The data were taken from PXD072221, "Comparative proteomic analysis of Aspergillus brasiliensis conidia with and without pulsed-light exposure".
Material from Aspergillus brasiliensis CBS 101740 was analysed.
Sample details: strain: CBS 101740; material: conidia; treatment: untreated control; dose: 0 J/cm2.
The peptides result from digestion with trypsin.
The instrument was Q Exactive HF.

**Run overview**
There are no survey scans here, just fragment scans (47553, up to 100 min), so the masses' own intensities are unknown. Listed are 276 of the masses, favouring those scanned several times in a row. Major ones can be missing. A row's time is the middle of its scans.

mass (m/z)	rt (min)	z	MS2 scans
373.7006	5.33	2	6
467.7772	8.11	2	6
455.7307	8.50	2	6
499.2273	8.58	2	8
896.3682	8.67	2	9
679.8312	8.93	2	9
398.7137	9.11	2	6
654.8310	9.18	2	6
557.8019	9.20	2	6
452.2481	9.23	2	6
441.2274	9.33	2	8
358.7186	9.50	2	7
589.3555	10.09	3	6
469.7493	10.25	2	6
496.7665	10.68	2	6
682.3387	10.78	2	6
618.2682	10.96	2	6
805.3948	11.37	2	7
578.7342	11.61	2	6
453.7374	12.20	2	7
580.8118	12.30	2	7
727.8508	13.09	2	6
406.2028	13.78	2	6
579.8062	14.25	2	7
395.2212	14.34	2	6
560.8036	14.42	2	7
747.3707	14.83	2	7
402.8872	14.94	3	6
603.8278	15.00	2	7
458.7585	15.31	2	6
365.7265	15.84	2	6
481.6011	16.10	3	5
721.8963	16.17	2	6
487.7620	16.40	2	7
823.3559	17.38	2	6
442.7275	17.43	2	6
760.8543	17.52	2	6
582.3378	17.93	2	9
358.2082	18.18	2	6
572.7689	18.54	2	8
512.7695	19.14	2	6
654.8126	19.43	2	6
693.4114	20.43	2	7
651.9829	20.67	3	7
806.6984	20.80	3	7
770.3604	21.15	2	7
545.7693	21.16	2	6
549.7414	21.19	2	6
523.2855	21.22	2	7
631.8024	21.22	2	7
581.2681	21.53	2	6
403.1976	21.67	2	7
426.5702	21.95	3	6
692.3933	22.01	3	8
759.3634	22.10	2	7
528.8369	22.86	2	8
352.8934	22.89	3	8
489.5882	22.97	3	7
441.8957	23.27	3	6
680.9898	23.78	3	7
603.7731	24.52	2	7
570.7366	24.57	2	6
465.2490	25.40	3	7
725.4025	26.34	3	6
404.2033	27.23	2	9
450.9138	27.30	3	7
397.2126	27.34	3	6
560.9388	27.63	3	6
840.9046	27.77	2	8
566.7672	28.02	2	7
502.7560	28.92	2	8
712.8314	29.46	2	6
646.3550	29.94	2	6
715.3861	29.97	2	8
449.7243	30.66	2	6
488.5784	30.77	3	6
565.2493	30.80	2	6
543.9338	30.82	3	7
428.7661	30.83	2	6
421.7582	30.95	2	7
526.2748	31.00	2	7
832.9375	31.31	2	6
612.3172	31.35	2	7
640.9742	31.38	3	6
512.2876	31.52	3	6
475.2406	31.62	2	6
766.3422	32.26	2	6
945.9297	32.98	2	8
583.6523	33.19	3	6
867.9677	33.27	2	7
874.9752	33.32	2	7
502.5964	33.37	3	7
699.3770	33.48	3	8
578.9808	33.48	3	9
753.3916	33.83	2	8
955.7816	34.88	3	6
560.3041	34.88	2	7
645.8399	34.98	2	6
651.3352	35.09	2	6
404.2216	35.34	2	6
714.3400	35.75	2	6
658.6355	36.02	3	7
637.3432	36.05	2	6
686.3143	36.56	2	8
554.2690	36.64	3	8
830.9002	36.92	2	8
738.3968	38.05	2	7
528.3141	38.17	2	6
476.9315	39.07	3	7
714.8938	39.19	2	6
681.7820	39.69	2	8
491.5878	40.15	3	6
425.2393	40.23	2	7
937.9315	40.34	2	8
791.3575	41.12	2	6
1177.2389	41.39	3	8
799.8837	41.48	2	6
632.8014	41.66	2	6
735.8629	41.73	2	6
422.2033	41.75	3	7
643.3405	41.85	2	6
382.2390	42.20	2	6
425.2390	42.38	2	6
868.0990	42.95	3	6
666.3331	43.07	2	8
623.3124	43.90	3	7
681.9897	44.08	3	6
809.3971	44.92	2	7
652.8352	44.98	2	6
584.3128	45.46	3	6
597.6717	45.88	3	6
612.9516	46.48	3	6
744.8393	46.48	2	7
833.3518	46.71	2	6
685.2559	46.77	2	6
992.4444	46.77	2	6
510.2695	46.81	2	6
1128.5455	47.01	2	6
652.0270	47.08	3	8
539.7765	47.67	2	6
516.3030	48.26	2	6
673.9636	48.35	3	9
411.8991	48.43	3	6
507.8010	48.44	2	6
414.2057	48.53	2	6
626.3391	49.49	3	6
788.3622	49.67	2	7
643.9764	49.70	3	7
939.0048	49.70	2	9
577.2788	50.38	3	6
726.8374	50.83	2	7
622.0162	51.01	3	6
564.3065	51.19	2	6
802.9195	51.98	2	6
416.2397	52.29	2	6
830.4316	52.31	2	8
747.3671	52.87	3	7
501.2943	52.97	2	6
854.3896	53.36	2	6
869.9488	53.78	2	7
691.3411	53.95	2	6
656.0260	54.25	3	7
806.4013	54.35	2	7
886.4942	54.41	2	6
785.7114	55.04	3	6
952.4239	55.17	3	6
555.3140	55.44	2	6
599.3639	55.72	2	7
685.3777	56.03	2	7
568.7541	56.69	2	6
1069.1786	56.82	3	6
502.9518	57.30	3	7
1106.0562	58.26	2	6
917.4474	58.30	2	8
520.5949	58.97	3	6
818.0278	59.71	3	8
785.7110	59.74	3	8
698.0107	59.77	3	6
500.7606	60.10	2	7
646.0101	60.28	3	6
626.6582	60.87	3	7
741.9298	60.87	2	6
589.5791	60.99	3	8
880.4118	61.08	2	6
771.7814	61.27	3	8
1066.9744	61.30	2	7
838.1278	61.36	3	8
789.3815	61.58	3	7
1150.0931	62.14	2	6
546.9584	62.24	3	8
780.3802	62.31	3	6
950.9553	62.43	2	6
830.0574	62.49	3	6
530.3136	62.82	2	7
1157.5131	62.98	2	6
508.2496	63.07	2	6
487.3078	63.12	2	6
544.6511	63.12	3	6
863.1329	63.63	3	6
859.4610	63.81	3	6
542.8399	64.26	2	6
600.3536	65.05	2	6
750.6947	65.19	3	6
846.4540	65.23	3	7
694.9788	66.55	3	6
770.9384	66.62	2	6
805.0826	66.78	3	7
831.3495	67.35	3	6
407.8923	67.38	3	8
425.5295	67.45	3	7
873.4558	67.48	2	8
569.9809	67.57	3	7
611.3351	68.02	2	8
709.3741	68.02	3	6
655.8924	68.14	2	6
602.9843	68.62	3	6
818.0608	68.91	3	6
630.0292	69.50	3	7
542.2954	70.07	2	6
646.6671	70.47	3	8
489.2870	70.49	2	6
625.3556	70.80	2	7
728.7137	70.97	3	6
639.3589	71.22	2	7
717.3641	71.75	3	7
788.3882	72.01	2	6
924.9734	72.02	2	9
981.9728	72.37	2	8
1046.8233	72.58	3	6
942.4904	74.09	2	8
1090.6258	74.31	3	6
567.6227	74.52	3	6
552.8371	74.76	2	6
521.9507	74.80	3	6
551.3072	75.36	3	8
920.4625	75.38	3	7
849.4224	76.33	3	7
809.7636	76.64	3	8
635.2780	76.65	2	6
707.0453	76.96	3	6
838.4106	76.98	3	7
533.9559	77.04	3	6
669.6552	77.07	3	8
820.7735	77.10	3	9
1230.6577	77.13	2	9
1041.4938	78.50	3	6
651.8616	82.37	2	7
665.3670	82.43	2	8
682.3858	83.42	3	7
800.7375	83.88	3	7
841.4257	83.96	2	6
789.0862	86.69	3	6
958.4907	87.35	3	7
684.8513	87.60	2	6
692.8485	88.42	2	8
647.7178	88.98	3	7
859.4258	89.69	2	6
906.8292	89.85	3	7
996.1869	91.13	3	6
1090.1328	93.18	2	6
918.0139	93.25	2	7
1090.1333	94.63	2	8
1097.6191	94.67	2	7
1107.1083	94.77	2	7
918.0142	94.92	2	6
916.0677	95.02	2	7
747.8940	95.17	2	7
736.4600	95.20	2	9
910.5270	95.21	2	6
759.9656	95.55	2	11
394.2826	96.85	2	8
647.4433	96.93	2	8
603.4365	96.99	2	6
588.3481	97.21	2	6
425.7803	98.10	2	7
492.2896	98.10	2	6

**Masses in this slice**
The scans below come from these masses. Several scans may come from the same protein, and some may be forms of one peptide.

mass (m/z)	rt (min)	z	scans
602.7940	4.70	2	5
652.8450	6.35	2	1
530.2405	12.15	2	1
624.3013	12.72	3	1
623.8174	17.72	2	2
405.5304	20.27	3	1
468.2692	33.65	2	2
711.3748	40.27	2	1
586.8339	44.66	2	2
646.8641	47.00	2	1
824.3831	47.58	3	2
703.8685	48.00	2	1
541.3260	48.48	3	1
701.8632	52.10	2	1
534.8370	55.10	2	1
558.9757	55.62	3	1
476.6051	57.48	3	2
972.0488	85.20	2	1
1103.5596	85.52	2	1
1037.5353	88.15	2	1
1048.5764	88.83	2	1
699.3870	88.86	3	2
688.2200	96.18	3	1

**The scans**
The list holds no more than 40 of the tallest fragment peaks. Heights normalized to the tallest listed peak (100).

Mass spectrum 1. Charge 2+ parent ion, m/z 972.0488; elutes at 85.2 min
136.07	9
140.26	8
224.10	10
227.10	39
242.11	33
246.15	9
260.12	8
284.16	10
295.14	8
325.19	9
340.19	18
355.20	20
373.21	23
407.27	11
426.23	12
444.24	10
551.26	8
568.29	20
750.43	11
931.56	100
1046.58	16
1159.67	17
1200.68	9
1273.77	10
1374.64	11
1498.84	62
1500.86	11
Rank 1: ATSLAPEILDPNLSIFLK isolated at M+1
Probability: 90%
From: Cullin-1 (ASPBRDRAFT_194556, A0A1L9UPP8)
Explained peaks:
  227.10 internal PE
  242.11 b3-H2O
  260.12 b3
  325.19 internal PNL
  340.19 internal PEI
  355.20 b4-H2O
  373.21 b4
  407.27 y3
  426.23 b5-H2O
  444.24 b5
  568.29 internal PEILD
  931.56 y8
  1046.58 y9
  1159.67 y10
  1498.84 y13

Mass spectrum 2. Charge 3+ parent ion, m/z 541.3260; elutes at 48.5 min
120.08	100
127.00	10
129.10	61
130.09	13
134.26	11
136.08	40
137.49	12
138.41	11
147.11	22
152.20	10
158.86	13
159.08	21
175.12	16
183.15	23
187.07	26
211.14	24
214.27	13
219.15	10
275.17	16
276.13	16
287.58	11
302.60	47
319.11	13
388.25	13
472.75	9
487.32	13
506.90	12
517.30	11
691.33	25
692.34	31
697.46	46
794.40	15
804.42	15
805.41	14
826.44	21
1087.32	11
Rank 1: TKQSGPLNVPLVIAGK
Probability: 90%
From: Multifunctional fusion protein (ASPBRDRAFT_191233, A0A1L9V2C9)
Explained peaks:
  129.10 y1-H2O
  130.09 y1-NH3
  147.11 y1
  275.17 y3
  388.25 y4
  487.32 y5
  697.46 y7
  826.44 b8

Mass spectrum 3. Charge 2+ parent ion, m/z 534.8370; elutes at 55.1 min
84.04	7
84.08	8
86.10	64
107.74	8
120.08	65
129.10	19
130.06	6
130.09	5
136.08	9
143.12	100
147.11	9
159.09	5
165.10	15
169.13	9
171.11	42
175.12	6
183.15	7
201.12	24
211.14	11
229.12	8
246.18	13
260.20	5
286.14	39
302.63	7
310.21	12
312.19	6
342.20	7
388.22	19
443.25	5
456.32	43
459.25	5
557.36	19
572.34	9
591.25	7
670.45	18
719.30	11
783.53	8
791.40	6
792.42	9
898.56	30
Rank 1: AVDIITPIVK
Probability: 99%
From: Peptidase M20 dimerisation domain-containing protein (ASPBRDRAFT_51250, A0A1L9UV00)
Explained peaks:
  84.08 imm K-NH3
  86.10 imm L/I
  129.10 y1-H2O
  130.09 y1-NH3
  143.12 a2
  147.11 y1
  171.11 b2
  183.15 internal PI-CO
  201.12 internal DI-CO
  211.14 internal PI
  229.12 internal DI
  246.18 y2
  286.14 b3
  310.21 internal PIV
  312.19 internal ITP
  342.20 internal DII
  443.25 internal DIIT
  456.32 y4
  557.36 y5
  670.45 y6
  783.53 y7
  898.56 y8

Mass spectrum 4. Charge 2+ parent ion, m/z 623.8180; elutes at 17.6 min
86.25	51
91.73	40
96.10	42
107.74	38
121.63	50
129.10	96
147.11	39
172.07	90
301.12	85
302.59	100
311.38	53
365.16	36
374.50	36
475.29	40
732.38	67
Rank 1: NGETIEQSQIK
Probability: 99%
From: Cullin-1 (ASPBRDRAFT_194556, A0A1L9UPP8)
Explained peaks:
  129.10 y1-H2O
  147.11 y1
  172.07 b2
  301.12 b3
  475.29 y4
  732.38 y6

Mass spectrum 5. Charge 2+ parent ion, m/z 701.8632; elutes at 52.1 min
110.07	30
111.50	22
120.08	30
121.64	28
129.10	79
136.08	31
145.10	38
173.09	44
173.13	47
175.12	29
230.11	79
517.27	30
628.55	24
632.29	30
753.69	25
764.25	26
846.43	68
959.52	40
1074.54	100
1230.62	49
Rank 1: TAGVDLTLDDVQR
Probability: 99%
From: dihydroxy-acid dehydratase (ASPBRDRAFT_44784, A0A1L9UFY6)
Explained peaks:
  145.10 a2
  173.09 b2
  175.12 y1
  230.11 b3
  517.27 y4
  632.29 y5
  846.43 y7
  959.52 y8
  1074.54 y9
  1230.62 y11

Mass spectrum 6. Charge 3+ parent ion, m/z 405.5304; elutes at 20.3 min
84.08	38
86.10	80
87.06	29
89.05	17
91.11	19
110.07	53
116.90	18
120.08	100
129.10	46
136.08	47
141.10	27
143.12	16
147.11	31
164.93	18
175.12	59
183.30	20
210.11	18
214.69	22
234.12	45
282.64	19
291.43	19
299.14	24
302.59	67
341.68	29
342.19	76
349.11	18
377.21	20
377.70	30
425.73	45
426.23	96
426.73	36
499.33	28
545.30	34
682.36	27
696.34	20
Rank 1: no reliable match

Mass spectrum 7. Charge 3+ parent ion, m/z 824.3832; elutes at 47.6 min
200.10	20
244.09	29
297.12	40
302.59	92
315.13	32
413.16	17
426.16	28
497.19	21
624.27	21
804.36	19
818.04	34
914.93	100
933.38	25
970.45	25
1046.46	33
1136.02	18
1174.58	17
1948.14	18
Rank 1: not identified

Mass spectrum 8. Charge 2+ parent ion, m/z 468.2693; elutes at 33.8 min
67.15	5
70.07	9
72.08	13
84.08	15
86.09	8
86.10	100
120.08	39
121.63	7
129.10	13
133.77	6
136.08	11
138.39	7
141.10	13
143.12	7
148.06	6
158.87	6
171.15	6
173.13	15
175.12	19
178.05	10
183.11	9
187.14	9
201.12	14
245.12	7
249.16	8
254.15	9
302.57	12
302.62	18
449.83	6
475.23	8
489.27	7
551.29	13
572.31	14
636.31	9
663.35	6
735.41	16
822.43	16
Rank 1: ISALVNYR
Probability: 95%
From: Peptidase M20 dimerisation domain-containing protein (ASPBRDRAFT_51250, A0A1L9UV00)
Explained peaks:
  72.08 imm V
  86.10 imm L/I
  136.08 imm Y
  173.13 a2
  175.12 y1
  183.11 b2-H2O
  201.12 b2
  254.15 b3-H2O
  551.29 y4
  735.41 y6
  822.43 y7

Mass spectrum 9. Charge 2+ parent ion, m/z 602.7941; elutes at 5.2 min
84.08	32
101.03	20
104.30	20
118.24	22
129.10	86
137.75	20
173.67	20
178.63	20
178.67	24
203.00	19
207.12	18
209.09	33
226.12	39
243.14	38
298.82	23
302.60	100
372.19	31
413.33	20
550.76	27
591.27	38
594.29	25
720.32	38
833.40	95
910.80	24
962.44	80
Rank 1: NKELEASEER
Probability: 90%
From: Coatomer subunit delta (ASPBRDRAFT_39296, A0A1L9UR04)
Explained peaks:
  84.08 imm K-NH3
  226.12 b2-NH3
  243.14 b2
  372.19 b3
  591.27 y5
  594.29 precursor-NH3²⁺
  720.32 y6
  833.40 y7
  962.44 y8

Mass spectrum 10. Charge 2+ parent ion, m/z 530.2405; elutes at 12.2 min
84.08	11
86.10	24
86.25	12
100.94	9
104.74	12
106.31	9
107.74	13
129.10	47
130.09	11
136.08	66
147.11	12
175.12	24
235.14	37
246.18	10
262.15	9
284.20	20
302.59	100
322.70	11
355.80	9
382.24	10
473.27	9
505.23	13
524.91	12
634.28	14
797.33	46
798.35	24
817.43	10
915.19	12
Rank 1: VYYENESR
Probability: 99%
From: Cullin-1 (ASPBRDRAFT_194556, A0A1L9UPP8)
Explained peaks:
  136.08 imm Y
  175.12 y1
  235.14 a2
  262.15 y2
  505.23 y4
  634.28 y5
  797.33 y6

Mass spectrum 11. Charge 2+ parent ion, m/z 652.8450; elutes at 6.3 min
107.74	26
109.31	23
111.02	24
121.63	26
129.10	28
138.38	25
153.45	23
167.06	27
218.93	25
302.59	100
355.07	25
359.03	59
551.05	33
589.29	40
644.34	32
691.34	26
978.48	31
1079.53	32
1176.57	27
Rank 1: KPTSVTSESNVR
Probability: 90%
From: Uncharacterized protein (ASPBRDRAFT_37494, A0A1L9V2Y0)
Explained peaks:
  644.34 precursor-NH3²⁺
  691.34 y6
  978.48 y9
  1079.53 y10
  1176.57 y11

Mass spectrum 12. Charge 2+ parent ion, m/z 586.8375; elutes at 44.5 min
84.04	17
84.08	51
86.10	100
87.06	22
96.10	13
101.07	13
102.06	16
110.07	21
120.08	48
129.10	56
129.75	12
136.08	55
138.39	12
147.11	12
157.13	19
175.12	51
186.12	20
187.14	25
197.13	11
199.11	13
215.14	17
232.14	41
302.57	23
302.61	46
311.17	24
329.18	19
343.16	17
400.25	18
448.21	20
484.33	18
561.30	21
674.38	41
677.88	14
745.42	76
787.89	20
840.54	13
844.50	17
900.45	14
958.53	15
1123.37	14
Rank 1: LTNVALITDGR
Probability: 99%
From: dihydroxy-acid dehydratase (ASPBRDRAFT_44784, A0A1L9UFY6)
Explained peaks:
  86.10 imm L/I
  87.06 imm N
  175.12 y1
  187.14 a2
  197.13 b2-H2O
  215.14 b2
  232.14 y2
  311.17 b3-H2O
  329.18 b3
  448.21 y4
  561.30 y5
  674.38 y6
  745.42 y7
  844.50 y8
  958.53 y9

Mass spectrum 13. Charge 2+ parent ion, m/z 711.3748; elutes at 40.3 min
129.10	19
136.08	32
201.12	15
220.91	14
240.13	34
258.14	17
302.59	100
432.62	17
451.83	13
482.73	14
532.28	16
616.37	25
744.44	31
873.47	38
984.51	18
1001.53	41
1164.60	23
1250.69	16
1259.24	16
Rank 1: GSLYQEQGVTLAR
Probability: 90%
From: Mannose-1-phosphate guanyltransferase (ASPBRDRAFT_173662, A0A1L9UN99)
Explained peaks:
  136.08 imm Y
  201.12 internal SL
  240.13 b3-H2O
  258.14 b3
  616.37 y6
  744.44 y7
  873.47 y8
  984.51 y9-NH3
  1001.53 y9
  1164.60 y10

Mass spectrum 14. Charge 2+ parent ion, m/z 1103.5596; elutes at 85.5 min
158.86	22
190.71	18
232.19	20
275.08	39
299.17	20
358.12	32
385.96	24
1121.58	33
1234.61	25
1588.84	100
Rank 1: NC(cam)TIEPGSLISFGVEIADGVK
Probability: 60%
From: Mannose-1-phosphate guanyltransferase (ASPBRDRAFT_173662, A0A1L9UN99), if the peptide is right
Explained peaks:
  275.08 b2
  358.12 b3-H2O
  1121.58 y11
  1588.84 y16

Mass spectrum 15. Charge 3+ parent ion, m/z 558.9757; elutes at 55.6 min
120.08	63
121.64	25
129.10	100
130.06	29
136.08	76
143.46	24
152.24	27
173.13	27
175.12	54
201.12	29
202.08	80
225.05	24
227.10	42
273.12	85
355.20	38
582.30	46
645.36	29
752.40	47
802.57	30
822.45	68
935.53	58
Rank 1: SNALPEKISALVNYR
Probability: 90%
From: Peptidase M20 dimerisation domain-containing protein (ASPBRDRAFT_51250, A0A1L9UV00)
Explained peaks:
  136.08 imm Y
  173.13 internal IS-CO
  175.12 y1
  201.12 internal IS
  202.08 b2
  227.10 internal PE
  273.12 b3
  355.20 internal PEK
  645.36 y11²⁺
  822.45 y7
  935.53 y8

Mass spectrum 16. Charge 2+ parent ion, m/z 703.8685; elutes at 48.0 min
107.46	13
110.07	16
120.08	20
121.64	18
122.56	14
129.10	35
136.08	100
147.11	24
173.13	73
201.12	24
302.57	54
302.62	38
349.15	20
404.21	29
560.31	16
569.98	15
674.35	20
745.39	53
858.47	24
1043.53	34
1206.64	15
Rank 1: SLYGQIANGVAEGK
Probability: 99%
From: Multifunctional fusion protein (ASPBRDRAFT_191233, A0A1L9V2C9)
Explained peaks:
  129.10 y1-H2O
  136.08 imm Y
  147.11 y1
  173.13 a2
  201.12 b2
  349.15 internal YGQ
  404.21 y4
  560.31 y6
  674.35 y7
  745.39 y8
  858.47 y9
  1043.53 y11

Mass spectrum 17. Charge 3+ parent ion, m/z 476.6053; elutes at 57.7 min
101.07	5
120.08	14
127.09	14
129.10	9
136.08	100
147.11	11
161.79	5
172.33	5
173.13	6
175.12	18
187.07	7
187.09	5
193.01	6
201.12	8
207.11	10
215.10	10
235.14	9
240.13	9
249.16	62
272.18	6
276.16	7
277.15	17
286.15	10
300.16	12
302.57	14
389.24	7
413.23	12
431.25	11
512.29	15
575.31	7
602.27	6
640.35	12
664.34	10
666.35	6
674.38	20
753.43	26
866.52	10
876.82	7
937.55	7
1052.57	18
Rank 1: LYVDALLQVHTR
Probability: 99%
From: Cullin-1 (ASPBRDRAFT_194556, A0A1L9UPP8)
Explained peaks:
  101.07 imm Q
  136.08 imm Y
  175.12 y1
  187.07 internal DA
  215.10 internal VD
  249.16 a2
  277.15 b2
  300.16 internal DAL
  413.23 y3
  512.29 y4
  640.35 y5
  753.43 y6
  866.52 y7
  937.55 y8
  1052.57 y9

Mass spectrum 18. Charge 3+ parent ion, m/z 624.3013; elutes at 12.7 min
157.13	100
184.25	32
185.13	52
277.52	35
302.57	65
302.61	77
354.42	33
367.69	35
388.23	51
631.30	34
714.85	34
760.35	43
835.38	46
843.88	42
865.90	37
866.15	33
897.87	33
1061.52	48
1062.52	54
Rank 1: LADSGTQHTTVEQDNVR
Probability: 90%
From: Coatomer subunit delta (ASPBRDRAFT_39296, A0A1L9UR04)
Explained peaks:
  157.13 a2
  185.13 b2
  388.23 y3
  760.35 y6
  843.88 y15²⁺
  1061.52 y9

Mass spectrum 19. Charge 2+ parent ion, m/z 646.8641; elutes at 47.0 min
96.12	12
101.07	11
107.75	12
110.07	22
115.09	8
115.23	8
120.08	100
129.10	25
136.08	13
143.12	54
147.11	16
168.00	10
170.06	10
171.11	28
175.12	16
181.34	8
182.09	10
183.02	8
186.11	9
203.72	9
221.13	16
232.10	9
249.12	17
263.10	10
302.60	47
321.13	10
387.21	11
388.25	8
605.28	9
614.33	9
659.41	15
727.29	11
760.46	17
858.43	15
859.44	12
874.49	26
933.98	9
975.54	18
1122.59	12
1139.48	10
Rank 1: AVFTNTSAIQLK
Probability: 99%
From: Coatomer subunit delta (ASPBRDRAFT_39296, A0A1L9UR04)
Explained peaks:
  101.07 imm Q
  120.08 imm F
  129.10 y1-H2O
  143.12 a2
  147.11 y1
  171.11 b2
  221.13 internal FT-CO
  249.12 internal FT
  388.25 y3
  659.41 y6
  760.46 y7
  874.49 y8
  975.54 y9

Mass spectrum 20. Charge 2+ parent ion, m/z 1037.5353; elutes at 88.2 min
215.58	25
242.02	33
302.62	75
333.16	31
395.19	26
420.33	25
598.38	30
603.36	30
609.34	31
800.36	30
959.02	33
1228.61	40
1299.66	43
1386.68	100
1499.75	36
Rank 1: NAFELLSAYDELVTLGYR
Probability: 90%
From: Coatomer subunit delta (ASPBRDRAFT_39296, A0A1L9UR04)
Explained peaks:
  333.16 b3
  609.34 y5
  1228.61 y10
  1299.66 y11
  1386.68 y12
  1499.75 y13

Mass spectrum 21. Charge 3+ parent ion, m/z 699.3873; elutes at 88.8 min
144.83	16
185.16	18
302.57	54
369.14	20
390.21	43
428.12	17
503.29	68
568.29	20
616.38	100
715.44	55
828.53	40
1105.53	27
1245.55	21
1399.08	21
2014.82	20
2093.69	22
Rank 1: FVYQPLDELYIVLITNR
Probability: 90%
From: Coatomer subunit delta (ASPBRDRAFT_39296, A0A1L9UR04)
Explained peaks:
  390.21 y3
  503.29 y4
  568.29 internal PLDEL
  616.38 y5
  715.44 y6
  828.53 y7

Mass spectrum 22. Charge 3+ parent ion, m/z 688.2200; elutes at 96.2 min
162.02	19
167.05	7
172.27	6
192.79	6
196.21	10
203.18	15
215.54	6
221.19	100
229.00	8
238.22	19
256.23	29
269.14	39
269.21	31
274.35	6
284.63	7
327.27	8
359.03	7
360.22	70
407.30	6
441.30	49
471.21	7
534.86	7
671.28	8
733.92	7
Rank 1: unknown

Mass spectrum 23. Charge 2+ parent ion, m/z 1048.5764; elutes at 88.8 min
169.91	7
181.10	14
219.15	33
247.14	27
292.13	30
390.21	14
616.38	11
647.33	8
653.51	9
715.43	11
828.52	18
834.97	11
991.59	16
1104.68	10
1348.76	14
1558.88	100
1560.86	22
The same neutral mass as scan 21, at another charge and at about the same time. Shared peaks include scan 21's y3, y5, y6 and y7.
Rank 1: FVYQPLDELYIVLITNR
Probability: 99%
From: Coatomer subunit delta (ASPBRDRAFT_39296, A0A1L9UR04)
Explained peaks:
  219.15 a2
  247.14 b2
  292.13 internal YQ
  390.21 y3
  616.38 y5
  715.43 y6
  828.52 y7
  834.97 y14-H2O²⁺
  991.59 y8
  1104.68 y9
  1348.76 y11
  1558.88 y13

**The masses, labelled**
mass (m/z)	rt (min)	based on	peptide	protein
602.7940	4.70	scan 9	NKELEASEER	Coatomer subunit delta (A0A1L9UR04)
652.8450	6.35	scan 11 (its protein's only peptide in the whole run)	KPTSVTSESNVR	Uncharacterized protein (A0A1L9V2Y0) (rests on one peptide)
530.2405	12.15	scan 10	VYYENESR	Cullin-1 (A0A1L9UPP8)
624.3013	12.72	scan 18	LADSGTQHTTVEQDNVR	Coatomer subunit delta (A0A1L9UR04)
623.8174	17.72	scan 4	NGETIEQSQIK	Cullin-1 (A0A1L9UPP8)
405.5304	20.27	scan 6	no label	-
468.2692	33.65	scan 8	ISALVNYR	Peptidase M20 dimerisation domain-containing protein (A0A1L9UV00)
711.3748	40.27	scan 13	GSLYQEQGVTLAR	Mannose-1-phosphate guanyltransferase (A0A1L9UN99)
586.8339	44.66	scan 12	LTNVALITDGR	dihydroxy-acid dehydratase (A0A1L9UFY6)
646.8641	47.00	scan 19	AVFTNTSAIQLK	Coatomer subunit delta (A0A1L9UR04)
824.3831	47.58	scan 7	no label	-
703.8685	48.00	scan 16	SLYGQIANGVAEGK	Multifunctional fusion protein (A0A1L9V2C9)
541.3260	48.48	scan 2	TKQSGPLNVPLVIAGK	Multifunctional fusion protein (A0A1L9V2C9)
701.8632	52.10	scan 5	TAGVDLTLDDVQR	dihydroxy-acid dehydratase (A0A1L9UFY6)
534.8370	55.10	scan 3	AVDIITPIVK	Peptidase M20 dimerisation domain-containing protein (A0A1L9UV00)
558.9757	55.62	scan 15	SNALPEKISALVNYR	Peptidase M20 dimerisation domain-containing protein (A0A1L9UV00)
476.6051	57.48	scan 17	LYVDALLQVHTR	Cullin-1 (A0A1L9UPP8)
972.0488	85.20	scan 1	ATSLAPEILDPNLSIFLK isolated at M+1	Cullin-1 (A0A1L9UPP8)
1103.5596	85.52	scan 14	NC(cam)TIEPGSLISFGVEIADGVK (uncertain)	Mannose-1-phosphate guanyltransferase (A0A1L9UN99), if the peptide is right
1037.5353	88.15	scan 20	NAFELLSAYDELVTLGYR	Coatomer subunit delta (A0A1L9UR04)
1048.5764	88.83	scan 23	FVYQPLDELYIVLITNR	Coatomer subunit delta (A0A1L9UR04)
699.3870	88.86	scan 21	FVYQPLDELYIVLITNR	Coatomer subunit delta (A0A1L9UR04)
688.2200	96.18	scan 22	no label	-

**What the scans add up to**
- Scans 1, 4, 10 and 17: 4 peptides of Cullin-1 (ASPBRDRAFT_194556, A0A1L9UPP8). These scans cover residues 181-191, 229-236, 353-364 and 623-640 of its 764 residues.
- Scans 2 and 16: 2 peptides of Multifunctional fusion protein (ASPBRDRAFT_191233, A0A1L9V2C9). These scans cover residues 66-81 and 303-316 of its 578 residues.
- Scans 3, 8 and 15: 3 peptides of Peptidase M20 dimerisation domain-containing protein (ASPBRDRAFT_51250, A0A1L9UV00). These scans cover residues 383-397 and 411-420 of its 577 residues.
- Scans 5 and 12: 2 peptides of dihydroxy-acid dehydratase (ASPBRDRAFT_44784, A0A1L9UFY6). These scans cover residues 333-345 and 510-520 of its 608 residues.
- Scans 9, 18, 19, 20, 21 and 23: 5 peptides of Coatomer subunit delta (ASPBRDRAFT_39296, A0A1L9UR04). These scans cover residues 39-72, 105-122, 150-159 and 342-353 of its 518 residues.